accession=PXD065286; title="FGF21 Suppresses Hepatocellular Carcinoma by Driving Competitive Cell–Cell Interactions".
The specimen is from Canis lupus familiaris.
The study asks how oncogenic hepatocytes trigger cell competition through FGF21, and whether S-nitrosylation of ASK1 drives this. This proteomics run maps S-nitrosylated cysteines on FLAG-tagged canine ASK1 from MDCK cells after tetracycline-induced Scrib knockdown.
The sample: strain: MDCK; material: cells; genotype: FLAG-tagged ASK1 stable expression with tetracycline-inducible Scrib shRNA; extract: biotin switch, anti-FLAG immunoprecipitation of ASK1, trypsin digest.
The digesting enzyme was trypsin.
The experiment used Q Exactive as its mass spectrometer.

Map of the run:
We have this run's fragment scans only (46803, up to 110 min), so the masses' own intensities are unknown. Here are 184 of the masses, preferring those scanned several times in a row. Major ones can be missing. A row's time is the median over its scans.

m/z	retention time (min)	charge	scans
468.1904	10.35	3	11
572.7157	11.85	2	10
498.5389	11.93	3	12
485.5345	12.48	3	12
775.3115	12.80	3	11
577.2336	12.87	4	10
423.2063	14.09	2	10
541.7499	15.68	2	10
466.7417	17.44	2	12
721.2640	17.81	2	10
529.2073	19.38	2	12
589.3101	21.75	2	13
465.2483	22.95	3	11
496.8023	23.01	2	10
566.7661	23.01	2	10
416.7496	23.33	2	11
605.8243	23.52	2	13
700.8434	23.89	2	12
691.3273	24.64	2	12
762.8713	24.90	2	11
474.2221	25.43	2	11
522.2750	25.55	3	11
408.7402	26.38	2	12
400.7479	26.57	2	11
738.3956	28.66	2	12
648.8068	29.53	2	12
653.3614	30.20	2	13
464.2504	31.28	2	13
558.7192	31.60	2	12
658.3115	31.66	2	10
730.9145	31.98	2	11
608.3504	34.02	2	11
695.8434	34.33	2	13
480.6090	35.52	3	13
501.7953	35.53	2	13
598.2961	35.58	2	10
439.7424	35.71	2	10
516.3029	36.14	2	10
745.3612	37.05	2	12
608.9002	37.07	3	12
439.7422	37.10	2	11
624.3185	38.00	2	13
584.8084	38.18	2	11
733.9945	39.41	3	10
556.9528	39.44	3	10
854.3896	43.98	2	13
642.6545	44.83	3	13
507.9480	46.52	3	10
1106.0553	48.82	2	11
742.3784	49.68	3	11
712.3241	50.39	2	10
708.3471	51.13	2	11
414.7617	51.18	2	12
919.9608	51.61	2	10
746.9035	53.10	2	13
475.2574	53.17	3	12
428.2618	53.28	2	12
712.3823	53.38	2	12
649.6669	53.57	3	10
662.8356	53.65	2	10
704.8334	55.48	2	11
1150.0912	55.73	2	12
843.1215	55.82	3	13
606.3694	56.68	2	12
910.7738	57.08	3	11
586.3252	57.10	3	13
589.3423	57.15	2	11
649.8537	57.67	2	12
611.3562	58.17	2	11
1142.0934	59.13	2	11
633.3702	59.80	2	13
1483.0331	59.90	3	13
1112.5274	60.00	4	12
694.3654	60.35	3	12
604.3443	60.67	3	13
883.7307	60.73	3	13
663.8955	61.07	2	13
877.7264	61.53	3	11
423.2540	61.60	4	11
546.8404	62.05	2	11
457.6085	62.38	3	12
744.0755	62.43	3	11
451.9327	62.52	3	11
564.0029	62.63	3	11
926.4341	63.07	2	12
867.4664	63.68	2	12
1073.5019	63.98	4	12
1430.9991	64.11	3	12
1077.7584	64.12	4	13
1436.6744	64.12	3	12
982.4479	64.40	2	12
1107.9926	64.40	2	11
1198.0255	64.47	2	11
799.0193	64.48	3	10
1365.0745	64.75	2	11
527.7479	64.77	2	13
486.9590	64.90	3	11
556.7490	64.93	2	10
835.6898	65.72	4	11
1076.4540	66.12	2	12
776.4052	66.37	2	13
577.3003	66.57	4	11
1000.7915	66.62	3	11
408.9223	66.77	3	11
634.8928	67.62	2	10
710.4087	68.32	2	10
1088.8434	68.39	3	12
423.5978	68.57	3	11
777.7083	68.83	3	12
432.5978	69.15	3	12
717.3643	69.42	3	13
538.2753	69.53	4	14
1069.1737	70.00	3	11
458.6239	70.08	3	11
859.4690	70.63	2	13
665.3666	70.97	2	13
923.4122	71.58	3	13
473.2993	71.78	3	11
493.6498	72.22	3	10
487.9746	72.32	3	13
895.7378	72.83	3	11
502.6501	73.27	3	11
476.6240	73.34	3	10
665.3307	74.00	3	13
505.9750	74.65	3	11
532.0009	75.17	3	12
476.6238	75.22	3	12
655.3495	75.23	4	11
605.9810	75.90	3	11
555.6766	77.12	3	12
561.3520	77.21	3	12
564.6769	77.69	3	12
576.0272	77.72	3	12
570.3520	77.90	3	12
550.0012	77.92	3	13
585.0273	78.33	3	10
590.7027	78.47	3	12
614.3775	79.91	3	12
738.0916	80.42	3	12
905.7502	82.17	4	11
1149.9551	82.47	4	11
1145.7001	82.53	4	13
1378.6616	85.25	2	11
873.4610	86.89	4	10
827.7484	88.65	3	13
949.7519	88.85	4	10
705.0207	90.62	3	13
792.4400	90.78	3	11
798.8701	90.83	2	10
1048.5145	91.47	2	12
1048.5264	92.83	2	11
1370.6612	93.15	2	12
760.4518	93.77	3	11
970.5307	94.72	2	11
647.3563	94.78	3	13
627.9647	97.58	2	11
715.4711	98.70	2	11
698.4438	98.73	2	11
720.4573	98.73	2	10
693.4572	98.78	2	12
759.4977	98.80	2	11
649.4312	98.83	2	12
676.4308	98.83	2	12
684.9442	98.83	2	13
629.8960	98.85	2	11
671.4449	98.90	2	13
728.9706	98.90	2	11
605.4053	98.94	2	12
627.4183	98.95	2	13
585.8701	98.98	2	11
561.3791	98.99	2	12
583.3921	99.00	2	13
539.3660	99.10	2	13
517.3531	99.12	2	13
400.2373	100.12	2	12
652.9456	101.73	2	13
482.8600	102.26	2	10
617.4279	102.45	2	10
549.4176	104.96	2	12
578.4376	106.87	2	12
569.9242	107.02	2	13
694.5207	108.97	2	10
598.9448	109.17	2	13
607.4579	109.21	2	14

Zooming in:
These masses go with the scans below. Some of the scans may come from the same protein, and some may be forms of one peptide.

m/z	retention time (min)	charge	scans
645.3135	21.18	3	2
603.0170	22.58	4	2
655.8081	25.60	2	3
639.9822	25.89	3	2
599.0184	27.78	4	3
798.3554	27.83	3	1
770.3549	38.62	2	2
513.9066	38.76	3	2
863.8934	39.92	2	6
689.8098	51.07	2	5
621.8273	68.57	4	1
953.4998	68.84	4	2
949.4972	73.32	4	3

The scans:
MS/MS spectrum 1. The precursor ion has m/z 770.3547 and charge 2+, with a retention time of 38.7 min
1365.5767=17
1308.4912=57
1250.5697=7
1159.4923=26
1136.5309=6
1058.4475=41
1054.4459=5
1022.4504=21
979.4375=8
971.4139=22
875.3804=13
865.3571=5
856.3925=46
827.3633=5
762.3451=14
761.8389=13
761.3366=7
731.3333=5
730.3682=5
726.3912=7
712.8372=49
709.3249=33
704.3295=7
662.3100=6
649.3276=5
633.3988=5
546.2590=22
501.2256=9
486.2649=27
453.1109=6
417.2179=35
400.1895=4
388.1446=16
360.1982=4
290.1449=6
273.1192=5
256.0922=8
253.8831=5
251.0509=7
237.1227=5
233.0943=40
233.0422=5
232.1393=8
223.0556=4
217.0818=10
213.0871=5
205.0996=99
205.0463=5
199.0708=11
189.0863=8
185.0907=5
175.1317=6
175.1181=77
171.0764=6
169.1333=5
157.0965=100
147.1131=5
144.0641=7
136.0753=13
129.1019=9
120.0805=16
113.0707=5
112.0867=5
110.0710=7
Peptide matches:
1. DTGNLFC[+45.9877]TRPVDR | 90%
Ions assigned:
y1: 175.1181
y2: 290.1449
y4: 486.2649
y11++: 662.3100
y12++: 712.8372
b2: 217.0818
b4: 388.1446
b5: 501.2256
b9: 1054.4459
b11: 1250.5697
b12: 1365.5767
y2-NH3: 273.1192
y6-NH3: 726.3912
y7-NH3: 875.3804
y8-NH3: 1022.4504
y12-NH3++: 704.3295
b2-H2O: 199.0708
b3-H2O: 256.0922
a2: 189.0863
precursor-H2O++: 761.3366
precursor-NH3++: 761.8389
immonium R-NH3: 112.0867
immonium F: 120.0805
precursor-NH3++ 13C: 762.3451

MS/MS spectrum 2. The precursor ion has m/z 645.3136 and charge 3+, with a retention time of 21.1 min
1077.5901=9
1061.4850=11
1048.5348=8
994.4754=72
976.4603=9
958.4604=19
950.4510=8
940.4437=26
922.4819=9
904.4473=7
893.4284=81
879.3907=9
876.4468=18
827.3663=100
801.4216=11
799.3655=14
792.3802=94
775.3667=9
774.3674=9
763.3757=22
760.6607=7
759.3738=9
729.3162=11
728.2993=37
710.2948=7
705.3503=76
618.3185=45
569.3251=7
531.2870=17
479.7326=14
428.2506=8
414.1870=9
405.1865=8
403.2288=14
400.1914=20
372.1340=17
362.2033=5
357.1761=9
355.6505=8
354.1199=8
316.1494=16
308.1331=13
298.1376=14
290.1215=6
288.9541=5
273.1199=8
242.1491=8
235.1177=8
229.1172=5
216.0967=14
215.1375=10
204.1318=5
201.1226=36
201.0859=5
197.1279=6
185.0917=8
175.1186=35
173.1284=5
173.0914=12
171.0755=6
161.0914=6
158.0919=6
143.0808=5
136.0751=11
Peptide matches:
1. SM[Oxidation]HPTTGVITTSSSQLDR | 98%
Ions assigned:
y1: 175.1186
y3: 403.2288
y4: 531.2870
y5: 618.3185
y6: 705.3503
y7: 792.3802
y8: 893.4284
y9: 994.4754
b3: 372.1340
b7: 728.2993
b8: 827.3663
b8++: 414.1870
b9: 940.4437
y1-NH3: 158.0919
y2-NH3: 273.1199
y7-H2O: 774.3674
y9-H2O: 976.4603
b2-CH4SO: 171.0755
b3-CH4SO: 308.1331
b3-H2O: 354.1199
b7-H2O: 710.2948
b7-H2O++: 355.6505
b8-H2O++: 405.1865
internal IT-H2O: 197.1279
internal LD-CO: 201.1226
internal IT: 215.1375
internal SQ: 216.0967
internal LD: 229.1172
internal HP: 235.1177
internal QL: 242.1491
internal QLD: 357.1761
internal PTTGVI: 569.3251

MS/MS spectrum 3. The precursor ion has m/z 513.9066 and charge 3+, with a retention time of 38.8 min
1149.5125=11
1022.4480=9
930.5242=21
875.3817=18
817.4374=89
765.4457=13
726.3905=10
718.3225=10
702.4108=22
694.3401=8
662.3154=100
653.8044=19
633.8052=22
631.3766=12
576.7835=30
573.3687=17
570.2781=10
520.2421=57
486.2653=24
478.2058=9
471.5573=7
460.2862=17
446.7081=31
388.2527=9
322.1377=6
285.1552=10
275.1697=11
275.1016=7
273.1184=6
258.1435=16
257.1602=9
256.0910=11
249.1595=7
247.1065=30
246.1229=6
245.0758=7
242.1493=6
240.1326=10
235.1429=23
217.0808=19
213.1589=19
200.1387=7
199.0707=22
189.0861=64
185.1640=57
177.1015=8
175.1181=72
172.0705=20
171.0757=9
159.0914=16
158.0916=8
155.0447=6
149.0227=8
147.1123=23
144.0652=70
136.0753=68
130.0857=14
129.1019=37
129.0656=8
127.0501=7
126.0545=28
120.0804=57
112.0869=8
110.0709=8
The same neutral mass as scan 1, at another charge and at about the same time. Shared peaks include that scan's b2, y1, y4 and y11++.
Peptide matches:
1. DTGNLFC[+45.9877]TRPVDR | 90%
Ions assigned:
y1: 175.1181
y4: 486.2653
y7++: 446.7081
y8++: 520.2421
y9++: 576.7835
y10++: 633.8052
y11++: 662.3154
b2: 217.0808
y1-NH3: 158.0916
y2-NH3: 273.1184
y6-NH3: 726.3905
y7-NH3: 875.3817
y8-NH3: 1022.4480
y11-NH3++: 653.8044
b2-H2O: 199.0707
b3-H2O: 256.0910
a2: 189.0861
internal GN: 172.0705
internal GNL: 285.1552
immonium R-NH3: 112.0869
immonium F: 120.0804

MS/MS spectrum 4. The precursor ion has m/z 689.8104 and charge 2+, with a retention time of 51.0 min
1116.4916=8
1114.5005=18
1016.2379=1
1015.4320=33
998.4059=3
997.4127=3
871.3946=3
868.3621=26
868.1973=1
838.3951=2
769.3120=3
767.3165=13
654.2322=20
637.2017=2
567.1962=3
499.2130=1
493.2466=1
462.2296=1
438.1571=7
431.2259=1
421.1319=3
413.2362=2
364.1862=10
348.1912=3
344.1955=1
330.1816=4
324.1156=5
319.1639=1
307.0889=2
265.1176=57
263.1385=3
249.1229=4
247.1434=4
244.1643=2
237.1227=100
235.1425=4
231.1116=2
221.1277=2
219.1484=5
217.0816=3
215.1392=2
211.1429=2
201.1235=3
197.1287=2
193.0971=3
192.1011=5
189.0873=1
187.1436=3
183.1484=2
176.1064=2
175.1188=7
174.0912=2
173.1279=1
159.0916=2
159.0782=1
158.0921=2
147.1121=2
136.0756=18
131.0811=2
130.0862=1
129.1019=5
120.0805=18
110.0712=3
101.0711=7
Peptide matches:
1. TYVFTISENC[+45.9877]R | 90%
Ions assigned:
y1: 175.1188
y2: 324.1156
y3: 438.1571
y4: 567.1962
y5: 654.2322
y6: 767.3165
y7: 868.3621
y8: 1015.4320
y9: 1114.5005
b2: 265.1176
b3: 364.1862
y1-NH3: 158.0921
y2-NH3: 307.0889
y3-NH3: 421.1319
y5-NH3: 637.2017
y8-H2O: 997.4127
y8-NH3: 998.4059
y8-H2O++: 499.2130
b4-H2O: 493.2466
a2: 237.1227
internal IS-CO: 173.1279
internal TI-CO: 187.1436
internal SE-CO: 189.0873
internal TI-H2O: 197.1287
internal IS: 201.1235
internal TI: 215.1392
internal SE: 217.0816
internal VF-CO: 219.1484
internal FT-CO: 221.1277
internal FT-H2O: 231.1116
internal YV-CO: 235.1425
internal VF: 247.1434
internal FT: 249.1229
internal YV: 263.1385
internal VFT-H2O: 330.1816
internal VFT: 348.1912
immonium F: 120.0805
immonium Y: 136.0756

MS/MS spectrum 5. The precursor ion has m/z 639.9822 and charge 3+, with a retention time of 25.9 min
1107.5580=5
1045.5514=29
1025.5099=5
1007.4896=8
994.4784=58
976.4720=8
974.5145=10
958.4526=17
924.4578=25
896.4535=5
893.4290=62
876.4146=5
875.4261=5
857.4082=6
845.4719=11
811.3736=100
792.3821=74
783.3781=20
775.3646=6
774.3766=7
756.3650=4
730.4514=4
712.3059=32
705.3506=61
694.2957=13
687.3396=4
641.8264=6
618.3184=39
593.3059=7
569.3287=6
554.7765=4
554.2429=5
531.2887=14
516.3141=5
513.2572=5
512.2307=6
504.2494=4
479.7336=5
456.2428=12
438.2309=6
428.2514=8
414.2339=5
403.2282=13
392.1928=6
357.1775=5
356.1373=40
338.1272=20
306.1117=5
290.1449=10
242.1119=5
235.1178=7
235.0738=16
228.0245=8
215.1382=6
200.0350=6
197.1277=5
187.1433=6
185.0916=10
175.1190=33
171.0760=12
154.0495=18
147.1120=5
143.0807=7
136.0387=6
Relative to scan 2, the neutral mass is about 15.99 Da lighter. Shared peaks include scan 2's y1, y3, y4, y5, y6, y7, y8 and y9. Moved by the same mass: scan 2's b3 to 356.1373, b7 to 712.3059, b8 to 811.3736, b9 to 924.4578.
Peptide matches:
1. SMHPTTGVITTSSSQLDR | 99%
Ions assigned:
y1: 175.1190
y2: 290.1449
y3: 403.2282
y4: 531.2887
y5: 618.3184
y6: 705.3506
y7: 792.3821
y8: 893.4290
y9: 994.4784
y10: 1107.5580
b3: 356.1373
b5: 554.2429
b7: 712.3059
b8: 811.3736
b9: 924.4578
b10: 1025.5099
b10++: 513.2572
y6-H2O: 687.3396
y7-H2O: 774.3766
y8-H2O: 875.4261
y9-H2O: 976.4720
b3-H2O: 338.1272
b7-H2O: 694.2957
b10-H2O: 1007.4896
b10-H2O++: 504.2494
b11-H2O++: 554.7765
a8: 783.3781
internal IT-CO: 187.1433
internal IT-H2O: 197.1277
internal IT: 215.1382
internal HP: 235.1178
internal QLD: 357.1775
internal PTTGV: 456.2428
internal PTTGVI: 569.3287

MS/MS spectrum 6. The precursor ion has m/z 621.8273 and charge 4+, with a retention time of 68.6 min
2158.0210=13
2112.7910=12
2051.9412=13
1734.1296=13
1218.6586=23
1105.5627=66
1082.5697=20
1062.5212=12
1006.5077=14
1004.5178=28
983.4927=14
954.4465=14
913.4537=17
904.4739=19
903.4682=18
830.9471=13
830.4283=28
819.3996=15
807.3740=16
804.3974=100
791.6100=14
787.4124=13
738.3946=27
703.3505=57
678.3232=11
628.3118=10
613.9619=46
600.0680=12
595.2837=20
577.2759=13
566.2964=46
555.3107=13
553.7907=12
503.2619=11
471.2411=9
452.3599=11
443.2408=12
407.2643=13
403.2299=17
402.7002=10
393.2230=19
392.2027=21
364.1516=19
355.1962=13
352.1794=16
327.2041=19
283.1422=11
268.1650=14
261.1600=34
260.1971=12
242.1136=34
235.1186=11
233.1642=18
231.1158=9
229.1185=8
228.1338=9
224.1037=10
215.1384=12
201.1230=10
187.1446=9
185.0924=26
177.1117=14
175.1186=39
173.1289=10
Peptide matches:
1. SPGLFSVHPSTGVITTVTHYLDR | 99%
Ions assigned:
y1: 175.1186
y3: 403.2299
y4: 566.2964
y5: 703.3505
y5++: 352.1794
y5+++: 235.1186
y6: 804.3974
y6++: 402.7002
y7: 903.4682
y8: 1004.5178
y9: 1105.5627
y10: 1218.6586
y13++: 738.3946
y15++: 830.4283
y22++++: 600.0680
b2: 185.0924
b3: 242.1136
b4: 355.1962
y18-NH3++: 983.4927
b3-H2O: 224.1037
b9-H2O: 904.4739
a4: 327.2041
internal TV-CO: 173.1289
internal IT-CO: 187.1446
internal TV: 201.1230
internal IT: 215.1384
internal LD: 229.1185
internal LF-CO: 233.1642
internal LF: 261.1600
internal PGL: 268.1650
internal PSTGVI: 555.3107

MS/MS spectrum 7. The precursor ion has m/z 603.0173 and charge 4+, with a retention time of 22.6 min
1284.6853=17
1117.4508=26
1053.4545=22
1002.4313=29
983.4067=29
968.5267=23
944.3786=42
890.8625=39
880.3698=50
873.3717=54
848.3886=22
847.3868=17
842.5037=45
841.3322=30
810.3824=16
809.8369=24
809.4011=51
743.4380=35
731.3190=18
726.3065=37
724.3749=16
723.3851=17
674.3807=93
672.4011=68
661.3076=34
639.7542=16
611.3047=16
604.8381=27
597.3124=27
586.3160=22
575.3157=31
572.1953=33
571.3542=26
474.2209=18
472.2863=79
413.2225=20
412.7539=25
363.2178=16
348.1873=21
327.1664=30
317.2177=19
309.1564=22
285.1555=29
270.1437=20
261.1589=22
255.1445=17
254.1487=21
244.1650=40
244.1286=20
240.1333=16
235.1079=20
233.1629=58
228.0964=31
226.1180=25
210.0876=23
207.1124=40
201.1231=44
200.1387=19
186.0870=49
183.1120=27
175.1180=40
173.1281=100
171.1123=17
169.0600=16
Peptide matches:
1. VGSTVGQVC[+45.9877]ATDKDEPDTM[+15.9949]HTR | 90%
Ions assigned:
y1: 175.1180
y3: 413.2225
y3++: 207.1124
y5: 661.3076
y7: 873.3717
y8: 1002.4313
y9: 1117.4508
y12++: 731.3190
y14++: 841.3322
y15++: 890.8625
y17++: 983.4067
b3: 244.1286
y5-CH4SO: 597.3124
y9-CH4SO: 1053.4545
b3-H2O: 226.1180
b4-H2O: 327.1664
b7-H2O: 611.3047
internal VGQ: 285.1555

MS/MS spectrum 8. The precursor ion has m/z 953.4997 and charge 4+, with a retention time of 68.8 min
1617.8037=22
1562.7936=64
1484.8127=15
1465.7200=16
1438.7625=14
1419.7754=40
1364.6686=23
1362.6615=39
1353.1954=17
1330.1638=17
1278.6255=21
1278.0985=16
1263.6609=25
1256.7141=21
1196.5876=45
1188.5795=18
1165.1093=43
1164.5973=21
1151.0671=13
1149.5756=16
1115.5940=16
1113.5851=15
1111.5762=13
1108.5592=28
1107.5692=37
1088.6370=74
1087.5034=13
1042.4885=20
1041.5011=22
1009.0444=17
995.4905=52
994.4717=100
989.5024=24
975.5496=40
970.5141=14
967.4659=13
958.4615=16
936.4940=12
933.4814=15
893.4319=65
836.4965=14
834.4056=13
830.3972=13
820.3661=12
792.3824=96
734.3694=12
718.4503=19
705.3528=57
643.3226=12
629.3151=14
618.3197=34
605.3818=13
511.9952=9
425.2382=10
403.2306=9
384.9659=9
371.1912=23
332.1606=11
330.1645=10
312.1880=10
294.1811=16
Relative to scan 2, this peptide measures about 1877.05 Da heavier. Recurring here: that scan's y3, y5, y6, y7, y8 and y9.
Peptide matches:
1. LKYSIIEQLPAYPTLFSM[Oxidation]HPTTGVITTSSSQLDR | 90%
Ions assigned:
y3: 403.2306
y5: 618.3197
y6: 705.3528
y7: 792.3824
y8: 893.4319
y9: 994.4717
y10: 1107.5692
y12: 1263.6609
y14: 1465.7200
y15: 1562.7936
y18++: 967.4659
y22++: 1196.5876
b6: 718.4503
b8: 975.5496
b9: 1088.6370
b11: 1256.7141
b12: 1419.7754
y18-H2O++: 958.4615
b5-H2O++: 294.1811
b20-H2O++: 1164.5973
b20-NH3++: 1165.1093
internal PAY: 332.1606
internal IEQ: 371.1912

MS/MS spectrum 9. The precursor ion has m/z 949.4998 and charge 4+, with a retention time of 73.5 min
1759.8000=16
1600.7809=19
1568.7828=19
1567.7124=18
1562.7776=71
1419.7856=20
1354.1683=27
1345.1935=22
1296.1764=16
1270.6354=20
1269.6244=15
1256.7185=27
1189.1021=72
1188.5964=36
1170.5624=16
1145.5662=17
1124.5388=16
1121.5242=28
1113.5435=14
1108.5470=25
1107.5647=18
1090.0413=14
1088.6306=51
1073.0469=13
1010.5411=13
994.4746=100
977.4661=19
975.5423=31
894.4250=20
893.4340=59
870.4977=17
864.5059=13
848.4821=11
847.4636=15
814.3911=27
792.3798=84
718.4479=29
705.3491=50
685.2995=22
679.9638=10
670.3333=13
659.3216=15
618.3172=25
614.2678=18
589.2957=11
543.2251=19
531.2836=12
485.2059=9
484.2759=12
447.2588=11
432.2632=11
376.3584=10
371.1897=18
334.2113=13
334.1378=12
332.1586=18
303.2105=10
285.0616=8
Relative to scan 8, the neutral mass is about 16.00 Da lighter. The peaks in common include scan 8's b12, y5, y6, y7, y8, y9, y10 and y15. Moved by the same mass, divided by the ion's charge: scan 8's y22++ to 1188.5964.
Peptide matches:
1. LKYSIIEQLPAYPTLFSMHPTTGVITTSSSQLDR | 90%
Ions assigned:
y4: 531.2836
y5: 618.3172
y6: 705.3491
y7: 792.3798
y8: 893.4340
y9: 994.4746
y10: 1107.5647
y15: 1562.7776
y22++: 1188.5964
y25++: 1354.1683
b6: 718.4479
b8: 975.5423
b9: 1088.6306
b11: 1256.7185
b12: 1419.7856
internal PAY: 332.1586
internal IEQ: 371.1897
internal IIEQ: 484.2759
y22++ 13C: 1189.1021

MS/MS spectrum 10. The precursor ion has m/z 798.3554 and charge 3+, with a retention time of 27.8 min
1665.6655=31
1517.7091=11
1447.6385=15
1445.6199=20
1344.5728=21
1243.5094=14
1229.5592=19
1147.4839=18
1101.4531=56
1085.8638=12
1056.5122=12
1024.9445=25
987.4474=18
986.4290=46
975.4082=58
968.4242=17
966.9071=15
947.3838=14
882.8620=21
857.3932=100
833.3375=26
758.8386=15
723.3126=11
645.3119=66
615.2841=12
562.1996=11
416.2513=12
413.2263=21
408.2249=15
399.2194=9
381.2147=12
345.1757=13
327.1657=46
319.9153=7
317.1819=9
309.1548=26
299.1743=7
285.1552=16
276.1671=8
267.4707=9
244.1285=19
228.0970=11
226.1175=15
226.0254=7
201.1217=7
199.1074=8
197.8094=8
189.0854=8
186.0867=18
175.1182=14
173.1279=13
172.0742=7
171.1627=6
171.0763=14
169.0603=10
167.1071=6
Against scan 7, the neutral mass is about 16.00 Da lighter. The peaks in common include that scan's b3, y1 and y3. Shifted by that mass, divided by the ion's charge: that scan's y5 to 645.3119, y7 to 857.3932, y8 to 986.4290, y9 to 1101.4531, y12++ to 723.3126.
Peptide matches:
1. VGSTVGQVC[+45.9877]ATDKDEPDTMHTR | 90%
Ions assigned:
y1: 175.1182
y2: 276.1671
y3: 413.2263
y5: 645.3119
y7: 857.3932
y8: 986.4290
y9: 1101.4531
y10: 1229.5592
y10++: 615.2841
y11: 1344.5728
y12: 1445.6199
y12++: 723.3126
y13++: 758.8386
y14: 1665.6655
y14++: 833.3375
y15++: 882.8620
y17++: 975.4082
y18++: 1024.9445
y21++: 1147.4839
b3: 244.1285
b4: 345.1757
y8-H2O: 968.4242
y17-NH3++: 966.9071
b3-H2O: 226.1175
b4-H2O: 327.1657
a4: 317.1819
internal ST-H2O: 171.0763
internal TV-CO: 173.1279
internal GQ: 186.0867
internal ST: 189.0854
internal TV: 201.1217
internal VGQ: 285.1552

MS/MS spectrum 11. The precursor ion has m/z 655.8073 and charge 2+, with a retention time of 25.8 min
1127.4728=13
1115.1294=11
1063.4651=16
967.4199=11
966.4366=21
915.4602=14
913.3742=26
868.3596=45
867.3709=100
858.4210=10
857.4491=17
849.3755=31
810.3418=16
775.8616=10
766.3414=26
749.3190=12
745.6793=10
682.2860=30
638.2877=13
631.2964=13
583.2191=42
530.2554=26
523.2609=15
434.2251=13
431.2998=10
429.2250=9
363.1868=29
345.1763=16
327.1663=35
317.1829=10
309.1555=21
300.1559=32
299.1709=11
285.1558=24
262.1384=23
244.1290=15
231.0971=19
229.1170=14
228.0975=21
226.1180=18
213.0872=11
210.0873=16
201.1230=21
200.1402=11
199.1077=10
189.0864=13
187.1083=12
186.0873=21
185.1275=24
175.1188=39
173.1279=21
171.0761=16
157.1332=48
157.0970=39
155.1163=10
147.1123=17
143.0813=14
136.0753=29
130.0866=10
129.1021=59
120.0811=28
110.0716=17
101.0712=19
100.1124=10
Compared with scan 10, the neutral mass is about 1082.44 Da lighter. Recurring here: that scan's b3 and b4. Moved by the same mass: scan 10's y10 to 147.1123 (y1 here), y14 to 583.2191 (y5 here).
Peptide matches:
1. VGSTVGQVC[+45.9877]ATDK | 90%
Ions assigned:
y1: 147.1123
y2: 262.1384
y3: 363.1868
y4: 434.2251
y5: 583.2191
y6: 682.2860
y7: 810.3418
y8: 867.3709
y9: 966.4366
b2: 157.0970
b3: 244.1290
b4: 345.1763
y1-NH3: 130.0866
b3-H2O: 226.1180
b4-H2O: 327.1663
a2: 129.1021
a4: 317.1829
internal VGQ: 285.1558
immonium Q: 101.0712

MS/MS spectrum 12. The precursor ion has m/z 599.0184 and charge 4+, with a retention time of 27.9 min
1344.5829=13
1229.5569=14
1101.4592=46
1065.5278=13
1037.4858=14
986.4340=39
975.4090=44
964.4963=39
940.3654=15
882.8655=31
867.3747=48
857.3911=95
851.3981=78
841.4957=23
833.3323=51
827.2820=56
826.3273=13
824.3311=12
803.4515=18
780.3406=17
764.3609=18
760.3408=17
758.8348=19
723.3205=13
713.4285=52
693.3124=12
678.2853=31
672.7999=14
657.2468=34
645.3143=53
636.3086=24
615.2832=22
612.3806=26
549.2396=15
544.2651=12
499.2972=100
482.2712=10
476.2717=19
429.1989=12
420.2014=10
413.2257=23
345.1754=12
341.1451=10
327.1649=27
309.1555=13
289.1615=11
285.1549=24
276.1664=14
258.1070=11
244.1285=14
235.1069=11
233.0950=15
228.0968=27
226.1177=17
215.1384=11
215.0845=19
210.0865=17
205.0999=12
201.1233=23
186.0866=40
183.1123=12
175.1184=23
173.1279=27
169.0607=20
Same neutral mass as scan 10, at another charge and at about the same time. The peaks in common include that scan's y10, y10++, y11, y12++, y13++, y14++, y15++ and y17++.
Peptide matches:
1. VGSTVGQVC[+45.9877]ATDKDEPDTMHTR | 90%
Ions assigned:
y1: 175.1184
y2: 276.1664
y3: 413.2257
y4: 544.2651
y5: 645.3143
y6: 760.3408
y7: 857.3911
y7++: 429.1989
y8: 986.4340
y9: 1101.4592
y10: 1229.5569
y10++: 615.2832
y11: 1344.5829
y11++: 672.7999
y12++: 723.3205
y13++: 758.8348
y14++: 833.3323
y15++: 882.8655
y17++: 975.4090
b3: 244.1285
b4: 345.1754
y14-H2O++: 824.3311
b3-H2O: 226.1177
b4-H2O: 327.1649
internal VGQ: 285.1549
Likely co-fragmented peptide: LDQQTLPLGGR, 2+, precursor 599.33. Ions: y3 289.1615, y5 499.2972, y6 612.3806, y7 713.4285

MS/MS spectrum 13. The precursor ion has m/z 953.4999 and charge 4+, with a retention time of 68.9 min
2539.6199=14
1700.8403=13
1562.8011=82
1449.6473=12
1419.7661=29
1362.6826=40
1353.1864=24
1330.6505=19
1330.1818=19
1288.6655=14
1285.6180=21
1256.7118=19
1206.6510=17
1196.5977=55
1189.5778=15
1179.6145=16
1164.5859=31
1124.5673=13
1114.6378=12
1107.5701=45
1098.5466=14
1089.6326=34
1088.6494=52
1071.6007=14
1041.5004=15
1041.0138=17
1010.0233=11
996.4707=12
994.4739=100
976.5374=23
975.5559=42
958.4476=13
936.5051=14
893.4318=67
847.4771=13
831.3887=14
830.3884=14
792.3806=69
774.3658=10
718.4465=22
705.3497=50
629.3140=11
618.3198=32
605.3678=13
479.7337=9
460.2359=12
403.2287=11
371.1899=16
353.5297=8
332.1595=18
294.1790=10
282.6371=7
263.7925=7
The same precursor as scan 8 and at about the same time. Recurring here: scan 8's y5, y6, y7, y8, y9, y10, y15 and y22++.
Peptide matches:
1. LKYSIIEQLPAYPTLFSM[Oxidation]HPTTGVITTSSSQLDR | 98%
Ions assigned:
y3: 403.2287
y5: 618.3198
y6: 705.3497
y7: 792.3806
y8: 893.4318
y9: 994.4739
y10: 1107.5701
y11: 1206.6510
y15: 1562.8011
y19++: 1041.0138
y22++: 1196.5977
b5: 605.3678
b6: 718.4465
b7: 847.4771
b8: 975.5559
b9: 1088.6494
b11: 1256.7118
b12: 1419.7661
y7-H2O: 774.3658
y18-H2O++: 958.4476
y25-H2O++: 1353.1864
b5-H2O++: 294.1790
b9-NH3: 1071.6007
b20-H2O++: 1164.5859
internal PAY: 332.1595
internal IEQ: 371.1899

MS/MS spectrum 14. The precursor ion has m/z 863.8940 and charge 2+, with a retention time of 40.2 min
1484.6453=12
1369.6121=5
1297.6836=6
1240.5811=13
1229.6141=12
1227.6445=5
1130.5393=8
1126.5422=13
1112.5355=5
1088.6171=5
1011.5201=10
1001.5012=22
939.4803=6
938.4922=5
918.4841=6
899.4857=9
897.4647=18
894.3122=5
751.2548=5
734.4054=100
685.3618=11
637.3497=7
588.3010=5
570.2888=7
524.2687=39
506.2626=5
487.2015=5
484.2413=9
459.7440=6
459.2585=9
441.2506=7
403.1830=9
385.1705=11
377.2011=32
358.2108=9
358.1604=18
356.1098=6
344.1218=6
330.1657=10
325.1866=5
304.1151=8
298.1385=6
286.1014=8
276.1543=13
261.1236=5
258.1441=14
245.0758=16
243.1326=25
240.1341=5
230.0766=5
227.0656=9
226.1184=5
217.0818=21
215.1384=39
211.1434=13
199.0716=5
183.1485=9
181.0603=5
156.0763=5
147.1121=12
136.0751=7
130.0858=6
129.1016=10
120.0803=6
Peptide matches:
1. IEDENDNYPIFTEK | 99%
Ions assigned:
y1: 147.1121
y2: 276.1543
y3: 377.2011
y4: 524.2687
y5: 637.3497
y6: 734.4054
y7: 897.4647
y8: 1011.5201
y8++: 506.2626
y9: 1126.5422
y10: 1240.5811
y11: 1369.6121
y12: 1484.6453
b2: 243.1326
b3: 358.1604
b4: 487.2015
y1-H2O: 129.1016
y1-NH3: 130.0858
y2-H2O: 258.1441
a2: 215.1384
a3: 330.1657
internal PI-CO: 183.1485
internal PI: 211.1434
internal ED-CO: 217.0818
internal ED-H2O: 227.0656
internal ND: 230.0766
internal ED: 245.0758
internal YP: 261.1236
internal PIF: 358.2108
internal PIFT: 459.2585
internal PIFTE: 588.3010
immonium F: 120.0803
immonium Y: 136.0751

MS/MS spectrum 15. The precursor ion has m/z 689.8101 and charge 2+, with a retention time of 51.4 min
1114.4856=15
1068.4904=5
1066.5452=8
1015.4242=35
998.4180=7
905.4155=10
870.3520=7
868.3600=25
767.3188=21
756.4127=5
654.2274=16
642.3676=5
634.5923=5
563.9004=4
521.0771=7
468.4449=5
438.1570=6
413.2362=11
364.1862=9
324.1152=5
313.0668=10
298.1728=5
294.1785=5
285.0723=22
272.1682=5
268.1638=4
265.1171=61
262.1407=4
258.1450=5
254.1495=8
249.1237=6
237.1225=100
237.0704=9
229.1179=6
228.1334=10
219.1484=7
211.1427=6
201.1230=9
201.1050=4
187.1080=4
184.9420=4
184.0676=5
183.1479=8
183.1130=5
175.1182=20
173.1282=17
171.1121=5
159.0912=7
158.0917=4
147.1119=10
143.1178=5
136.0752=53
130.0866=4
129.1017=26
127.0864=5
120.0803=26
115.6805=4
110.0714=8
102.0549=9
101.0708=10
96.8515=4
Same precursor as scan 4 and at about the same time. Shared peaks include scan 4's y1, y2, y3, y5, y6, y7, y8 and y9.
Peptide matches:
1. TYVFTISENC[+45.9877]R | 90%
Ions assigned:
y1: 175.1182
y2: 324.1152
y3: 438.1570
y5: 654.2274
y6: 767.3188
y7: 868.3600
y8: 1015.4242
y9: 1114.4856
b2: 265.1171
b3: 364.1862
y1-NH3: 158.0917
y8-NH3: 998.4180
a2: 237.1225
internal IS-CO: 173.1282
internal IS-H2O: 183.1130
internal IS: 201.1230
internal FT: 249.1237
immonium E: 102.0549
immonium F: 120.0803
immonium Y: 136.0752

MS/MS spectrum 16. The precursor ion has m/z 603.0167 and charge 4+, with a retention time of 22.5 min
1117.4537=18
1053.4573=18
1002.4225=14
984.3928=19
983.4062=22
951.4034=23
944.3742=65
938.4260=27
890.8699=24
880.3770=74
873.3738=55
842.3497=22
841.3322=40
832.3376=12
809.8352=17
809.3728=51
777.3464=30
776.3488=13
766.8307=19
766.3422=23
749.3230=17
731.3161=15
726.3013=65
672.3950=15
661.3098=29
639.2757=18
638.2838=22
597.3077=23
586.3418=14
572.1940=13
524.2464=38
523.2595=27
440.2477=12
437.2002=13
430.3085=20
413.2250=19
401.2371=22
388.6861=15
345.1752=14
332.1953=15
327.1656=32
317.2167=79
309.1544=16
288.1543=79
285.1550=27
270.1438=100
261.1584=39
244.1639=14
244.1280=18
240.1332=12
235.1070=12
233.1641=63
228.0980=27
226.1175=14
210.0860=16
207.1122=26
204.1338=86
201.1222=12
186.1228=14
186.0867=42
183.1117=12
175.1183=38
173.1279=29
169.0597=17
The same precursor as scan 7 and at about the same time. Shared peaks include scan 7's y5, y7, y8, y9, y12++, y14++, y15++ and y17++.
Peptide matches:
1. VGSTVGQVC[+45.9877]ATDKDEPDTM[+15.9949]HTR | 90%
Ions assigned:
y1: 175.1183
y3: 413.2250
y5: 661.3098
y7: 873.3738
y7++: 437.2002
y8: 1002.4225
y9: 1117.4537
y12++: 731.3161
y13++: 766.8307
y14++: 841.3322
y15++: 890.8699
y17++: 983.4062
b3: 244.1280
b4: 345.1752
y5-CH4SO: 597.3077
y8-CH4SO: 938.4260
y9-CH4SO: 1053.4573
y14-H2O++: 832.3376
y17-CH4SO++: 951.4034
b3-H2O: 226.1175
b4-H2O: 327.1656
b13-NH3++: 638.2838
internal STV-H2O: 270.1438
internal VGQ: 285.1550
internal STV: 288.1543
Likely co-fragmented peptide: FLAM[Oxidation]SDAYDR, 2+, precursor 602.77. Ions: b2 261.1584, b3 332.1953, y4 524.2464, y5 639.2757, y6 726.3013, y8 944.3742

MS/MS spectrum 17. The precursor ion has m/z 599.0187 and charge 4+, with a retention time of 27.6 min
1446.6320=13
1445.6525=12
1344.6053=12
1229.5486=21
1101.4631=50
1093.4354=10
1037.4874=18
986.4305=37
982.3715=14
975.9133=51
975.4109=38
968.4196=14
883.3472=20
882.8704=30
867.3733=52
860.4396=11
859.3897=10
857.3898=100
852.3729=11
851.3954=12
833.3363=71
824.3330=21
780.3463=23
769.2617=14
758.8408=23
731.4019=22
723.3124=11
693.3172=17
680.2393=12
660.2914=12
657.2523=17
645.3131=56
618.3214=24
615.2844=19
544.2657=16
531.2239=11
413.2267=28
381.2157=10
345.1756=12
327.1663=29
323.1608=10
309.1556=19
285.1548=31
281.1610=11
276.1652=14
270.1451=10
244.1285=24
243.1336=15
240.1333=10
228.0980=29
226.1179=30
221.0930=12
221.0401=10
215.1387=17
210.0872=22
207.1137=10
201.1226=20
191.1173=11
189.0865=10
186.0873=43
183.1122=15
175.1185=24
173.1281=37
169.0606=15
Same precursor as scan 12 and at about the same time. Recurring here: scan 12's y10, y10++, y11, y12++, y13++, y14++, y15++ and y17++.
Peptide matches:
1. VGSTVGQVC[+45.9877]ATDKDEPDTMHTR | 90%
Ions assigned:
y1: 175.1185
y2: 276.1652
y3: 413.2267
y3++: 207.1137
y4: 544.2657
y5: 645.3131
y5++: 323.1608
y7: 857.3898
y8: 986.4305
y9: 1101.4631
y10: 1229.5486
y10++: 615.2844
y11: 1344.6053
y12: 1445.6525
y12++: 723.3124
y13++: 758.8408
y14++: 833.3363
y15++: 882.8704
y17++: 975.4109
b3: 244.1285
b4: 345.1756
y8-H2O: 968.4196
y14-H2O++: 824.3330
b3-H2O: 226.1179
b4-H2O: 327.1663
b9-H2O: 859.3897
internal TV-CO: 173.1281
internal TV-H2O: 183.1122
internal GQ: 186.0873
internal ST: 189.0865
internal TV: 201.1226
internal C[+45.9877]A: 221.0401
internal VGQ: 285.1548
y17++ 13C: 975.9133

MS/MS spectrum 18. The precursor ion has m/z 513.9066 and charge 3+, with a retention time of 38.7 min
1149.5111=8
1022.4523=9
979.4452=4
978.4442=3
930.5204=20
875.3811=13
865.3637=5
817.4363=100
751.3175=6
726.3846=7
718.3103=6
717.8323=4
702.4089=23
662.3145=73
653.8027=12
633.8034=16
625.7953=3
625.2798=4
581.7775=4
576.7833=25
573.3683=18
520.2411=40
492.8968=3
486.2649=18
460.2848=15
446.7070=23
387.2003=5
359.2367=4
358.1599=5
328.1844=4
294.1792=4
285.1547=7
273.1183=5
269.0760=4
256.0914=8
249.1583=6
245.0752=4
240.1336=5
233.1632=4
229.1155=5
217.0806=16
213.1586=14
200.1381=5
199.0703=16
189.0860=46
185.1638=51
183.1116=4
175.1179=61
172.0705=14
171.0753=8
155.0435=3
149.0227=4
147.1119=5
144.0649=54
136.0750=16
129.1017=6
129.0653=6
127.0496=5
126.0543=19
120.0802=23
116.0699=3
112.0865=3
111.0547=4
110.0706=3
The same precursor as scan 3 and at about the same time. The peaks in common include that scan's b2, y1, y4, y7++, y8++, y9++, y10++ and y11++.
Peptide matches:
1. DTGNLFC[+45.9877]TRPVDR | 90%
Ions assigned:
y1: 175.1179
y4: 486.2649
y7++: 446.7070
y8++: 520.2411
y9++: 576.7833
y10++: 633.8034
y11++: 662.3145
b2: 217.0806
y2-NH3: 273.1183
y6-NH3: 726.3846
y7-NH3: 875.3811
y8-NH3: 1022.4523
y11-NH3++: 653.8027
b2-H2O: 199.0703
b3-H2O: 256.0914
a2: 189.0860
internal GN: 172.0705
internal GNL: 285.1547
immonium R-NH3: 112.0865
immonium F: 120.0802

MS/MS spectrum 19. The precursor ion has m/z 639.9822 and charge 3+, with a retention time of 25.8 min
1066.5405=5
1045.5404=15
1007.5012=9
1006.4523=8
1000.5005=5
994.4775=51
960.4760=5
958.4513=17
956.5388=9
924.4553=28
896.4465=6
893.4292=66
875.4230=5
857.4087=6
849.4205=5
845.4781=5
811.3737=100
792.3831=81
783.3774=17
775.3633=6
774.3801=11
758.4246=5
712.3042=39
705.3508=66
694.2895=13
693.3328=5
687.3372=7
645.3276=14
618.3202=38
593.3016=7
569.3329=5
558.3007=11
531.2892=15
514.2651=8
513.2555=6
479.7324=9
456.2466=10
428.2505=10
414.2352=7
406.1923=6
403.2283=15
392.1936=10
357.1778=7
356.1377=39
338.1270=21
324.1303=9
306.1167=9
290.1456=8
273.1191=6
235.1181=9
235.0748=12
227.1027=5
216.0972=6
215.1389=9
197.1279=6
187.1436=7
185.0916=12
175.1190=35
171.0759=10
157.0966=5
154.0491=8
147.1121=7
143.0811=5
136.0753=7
Same precursor as scan 5 and at about the same time. Recurring here: that scan's y2, y3, y4, y5, y6, y7, y8 and y9.
Peptide matches:
1. SMHPTTGVITTSSSQLDR | 99%
Ions assigned:
y1: 175.1190
y2: 290.1456
y3: 403.2283
y4: 531.2892
y5: 618.3202
y6: 705.3508
y7: 792.3831
y8: 893.4292
y9: 994.4775
b3: 356.1377
b4++: 227.1027
b7: 712.3042
b8: 811.3737
b8++: 406.1923
b9: 924.4553
b10++: 513.2555
y2-NH3: 273.1191
y4-NH3: 514.2651
y6-H2O: 687.3372
y7-H2O: 774.3801
y7-NH3: 775.3633
y8-H2O: 875.4230
b3-H2O: 338.1270
b7-H2O: 694.2895
b10-H2O: 1007.5012
a8: 783.3774
internal GV: 157.0966
internal IT-CO: 187.1436
internal IT-H2O: 197.1279
internal IT: 215.1389
internal SQ: 216.0972
internal HP: 235.1181
internal QLD: 357.1778
internal PTTGV: 456.2466

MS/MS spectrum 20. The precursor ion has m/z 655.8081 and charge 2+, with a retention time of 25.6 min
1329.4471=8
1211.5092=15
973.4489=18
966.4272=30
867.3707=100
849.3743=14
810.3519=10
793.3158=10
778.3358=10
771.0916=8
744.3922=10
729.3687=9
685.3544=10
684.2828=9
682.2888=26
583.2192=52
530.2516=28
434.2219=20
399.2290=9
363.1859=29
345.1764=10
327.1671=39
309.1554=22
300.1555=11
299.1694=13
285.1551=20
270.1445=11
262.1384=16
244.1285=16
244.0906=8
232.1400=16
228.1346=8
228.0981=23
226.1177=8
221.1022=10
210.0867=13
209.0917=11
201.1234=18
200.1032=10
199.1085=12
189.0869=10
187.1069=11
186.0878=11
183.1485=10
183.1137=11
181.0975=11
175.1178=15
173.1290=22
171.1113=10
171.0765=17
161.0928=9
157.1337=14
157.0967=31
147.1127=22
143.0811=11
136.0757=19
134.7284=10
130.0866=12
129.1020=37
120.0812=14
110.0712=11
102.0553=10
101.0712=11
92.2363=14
The same precursor as scan 11 and at about the same time. Shared peaks include scan 11's y2, y3, y4, y5, y6, y7, y8 and y9.
Peptide matches:
1. VGSTVGQVC[+45.9877]ATDK | 90%
Ions assigned:
y1: 147.1127
y2: 262.1384
y3: 363.1859
y4: 434.2219
y5: 583.2192
y6: 682.2888
y7: 810.3519
y8: 867.3707
y9: 966.4272
b2: 157.0967
b3: 244.1285
b4: 345.1764
y1-NH3: 130.0866
y7-NH3: 793.3158
b3-H2O: 226.1177
b4-H2O: 327.1671
a2: 129.1020
internal ST-CO: 161.0928
internal ST-H2O: 171.0765
internal TV-CO: 173.1290
internal TV-H2O: 183.1137
internal GQ: 186.0878
internal ST: 189.0869
internal TV: 201.1234
internal QV: 228.1346
internal VGQ: 285.1551
immonium Q: 101.0712

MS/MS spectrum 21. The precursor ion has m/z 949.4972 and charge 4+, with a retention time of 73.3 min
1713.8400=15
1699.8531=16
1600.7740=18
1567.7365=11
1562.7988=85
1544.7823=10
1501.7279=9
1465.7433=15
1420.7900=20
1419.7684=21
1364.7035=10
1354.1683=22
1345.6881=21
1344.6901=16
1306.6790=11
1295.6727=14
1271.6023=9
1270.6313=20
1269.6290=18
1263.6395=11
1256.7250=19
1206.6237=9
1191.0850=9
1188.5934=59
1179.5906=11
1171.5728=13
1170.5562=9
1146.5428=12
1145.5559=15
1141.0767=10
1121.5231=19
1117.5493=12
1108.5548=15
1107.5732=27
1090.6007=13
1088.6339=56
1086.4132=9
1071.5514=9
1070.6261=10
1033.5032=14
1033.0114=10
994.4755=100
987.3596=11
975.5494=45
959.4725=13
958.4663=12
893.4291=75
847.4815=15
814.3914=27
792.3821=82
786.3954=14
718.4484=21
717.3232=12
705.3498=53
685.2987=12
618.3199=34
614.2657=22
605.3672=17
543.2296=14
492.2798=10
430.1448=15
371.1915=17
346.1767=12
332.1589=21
The same precursor as scan 9 and at about the same time. The peaks in common include scan 9's y6, y7, y8, y9, y10, y15, y22++ and y25++.
Peptide matches:
1. LKYSIIEQLPAYPTLFSMHPTTGVITTSSSQLDR | 99%
Ions assigned:
y5: 618.3199
y6: 705.3498
y7: 792.3821
y8: 893.4291
y9: 994.4755
y10: 1107.5732
y11: 1206.6237
y12: 1263.6395
y13: 1364.7035
y14: 1465.7433
y15: 1562.7988
y16: 1699.8531
y18++: 959.4725
y19++: 1033.0114
y22++: 1188.5934
y25++: 1354.1683
b4: 492.2798
b5: 605.3672
b6: 718.4484
b7: 847.4815
b8: 975.5494
b9: 1088.6339
b11: 1256.7250
b12: 1419.7684
b24++: 1344.6901
y15-H2O: 1544.7823
y22-H2O++: 1179.5906
b9-H2O: 1070.6261
internal PAY: 332.1589
internal IEQ: 371.1915

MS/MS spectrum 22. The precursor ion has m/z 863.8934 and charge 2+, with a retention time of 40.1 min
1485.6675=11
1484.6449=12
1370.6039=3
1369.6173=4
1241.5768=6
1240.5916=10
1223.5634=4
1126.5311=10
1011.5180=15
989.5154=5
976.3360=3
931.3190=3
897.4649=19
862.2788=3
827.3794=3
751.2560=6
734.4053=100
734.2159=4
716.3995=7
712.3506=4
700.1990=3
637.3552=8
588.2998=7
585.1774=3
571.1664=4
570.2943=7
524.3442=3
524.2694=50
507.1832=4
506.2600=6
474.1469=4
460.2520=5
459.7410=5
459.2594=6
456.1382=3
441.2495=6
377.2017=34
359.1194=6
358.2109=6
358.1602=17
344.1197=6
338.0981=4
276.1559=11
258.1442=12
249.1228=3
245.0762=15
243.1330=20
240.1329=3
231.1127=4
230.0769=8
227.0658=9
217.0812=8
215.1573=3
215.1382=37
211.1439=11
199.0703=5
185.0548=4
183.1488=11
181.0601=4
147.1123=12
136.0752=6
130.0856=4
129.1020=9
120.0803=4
The same precursor as scan 14 and at about the same time. The peaks in common include scan 14's y6, y7, y8, y8++, y9, y10, y11 and y12.
Peptide matches:
1. IEDENDNYPIFTEK | 99%
Ions assigned:
y1: 147.1123
y2: 276.1559
y3: 377.2017
y4: 524.2694
y5: 637.3552
y6: 734.4053
y7: 897.4649
y8: 1011.5180
y8++: 506.2600
y9: 1126.5311
y10: 1240.5916
y11: 1369.6173
y12: 1484.6449
b2: 243.1330
b3: 358.1602
y1-H2O: 129.1020
y1-NH3: 130.0856
y2-H2O: 258.1442
y6-H2O: 716.3995
y10-NH3: 1223.5634
b8-NH3: 976.3360
a2: 215.1382
internal PI-CO: 183.1488
internal PI: 211.1439
internal ED-CO: 217.0812
internal ED-H2O: 227.0658
internal ND: 230.0769
internal FT-H2O: 231.1127
internal ED: 245.0762
internal FT: 249.1228
internal NDN: 344.1197
internal PIF: 358.2109
internal DEN: 359.1194
internal PIFT: 459.2594
internal DEND: 474.1469
internal NDNY: 507.1832
internal PIFTE: 588.2998
immonium F: 120.0803
immonium Y: 136.0752

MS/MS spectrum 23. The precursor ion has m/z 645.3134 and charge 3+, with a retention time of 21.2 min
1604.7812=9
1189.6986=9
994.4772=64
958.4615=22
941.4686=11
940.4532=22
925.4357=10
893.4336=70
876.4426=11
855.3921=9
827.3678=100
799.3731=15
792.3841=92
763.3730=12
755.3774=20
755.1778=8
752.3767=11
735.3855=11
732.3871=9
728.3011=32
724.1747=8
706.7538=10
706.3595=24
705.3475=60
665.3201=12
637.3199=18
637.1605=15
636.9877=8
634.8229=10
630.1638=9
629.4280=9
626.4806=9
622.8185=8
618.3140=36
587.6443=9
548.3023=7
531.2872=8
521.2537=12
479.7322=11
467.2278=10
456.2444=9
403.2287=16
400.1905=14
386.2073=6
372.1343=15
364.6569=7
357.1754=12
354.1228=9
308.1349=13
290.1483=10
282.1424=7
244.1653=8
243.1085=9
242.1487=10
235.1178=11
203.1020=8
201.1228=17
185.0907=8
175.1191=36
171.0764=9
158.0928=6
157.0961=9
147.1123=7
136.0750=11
The same precursor as scan 2 and at about the same time. The peaks in common include scan 2's y1, y3, y4, y5, y6, y7, y8 and y9.
Peptide matches:
1. SM[Oxidation]HPTTGVITTSSSQLDR | 98%
Ions assigned:
y1: 175.1191
y2: 290.1483
y3: 403.2287
y4: 531.2872
y5: 618.3140
y6: 705.3475
y7: 792.3841
y8: 893.4336
y9: 994.4772
b3: 372.1343
b7: 728.3011
b7++: 364.6569
b8: 827.3678
b9: 940.4532
b10++: 521.2537
y1-NH3: 158.0928
y3-NH3: 386.2073
b2-CH4SO: 171.0764
b3-CH4SO: 308.1349
b3-H2O: 354.1228
b8-CH4SO: 763.3730
a8: 799.3731
internal GV: 157.0961
internal TT-H2O: 185.0907
internal TT: 203.1020
internal HP: 235.1178
internal QL: 242.1487
internal QLD: 357.1754
internal PTTGV: 456.2444

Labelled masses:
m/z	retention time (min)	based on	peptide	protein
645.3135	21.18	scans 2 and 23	SM[Oxidation]HPTTGVITTSSSQLDR	DSC2
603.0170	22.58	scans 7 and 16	VGSTVGQVC[+45.9877]ATDKDEPDTM[+15.9949]HTR	DSC2
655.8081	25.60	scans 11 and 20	VGSTVGQVC[+45.9877]ATDK	DSC2
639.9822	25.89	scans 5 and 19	SMHPTTGVITTSSSQLDR	DSC2
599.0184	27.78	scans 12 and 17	VGSTVGQVC[+45.9877]ATDKDEPDTMHTR	DSC2
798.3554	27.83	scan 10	VGSTVGQVC[+45.9877]ATDKDEPDTMHTR	DSC2
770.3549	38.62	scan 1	DTGNLFC[+45.9877]TRPVDR	DSC2
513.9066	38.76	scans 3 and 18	DTGNLFC[+45.9877]TRPVDR	DSC2
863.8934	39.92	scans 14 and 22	IEDENDNYPIFTEK	DSC2
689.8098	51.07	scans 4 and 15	TYVFTISENC[+45.9877]R	DSC2
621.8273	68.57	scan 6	SPGLFSVHPSTGVITTVTHYLDR	a variant or close relative of DSC2
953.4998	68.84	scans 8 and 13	LKYSIIEQLPAYPTLFSM[Oxidation]HPTTGVITTSSSQLDR	DSC2
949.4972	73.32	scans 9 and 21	LKYSIIEQLPAYPTLFSMHPTTGVITTSSSQLDR	DSC2

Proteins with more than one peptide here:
- Scans 1, 2, 3, 4, 5, 6, 7, 8, 9, 10, 11, 12, 13, 14, 15, 16, 17, 18, 19, 20, 21, 22 and 23: 8 peptides of Desmocollin 1 (DSC2, A0A8C0LTT0) or of its close relatives.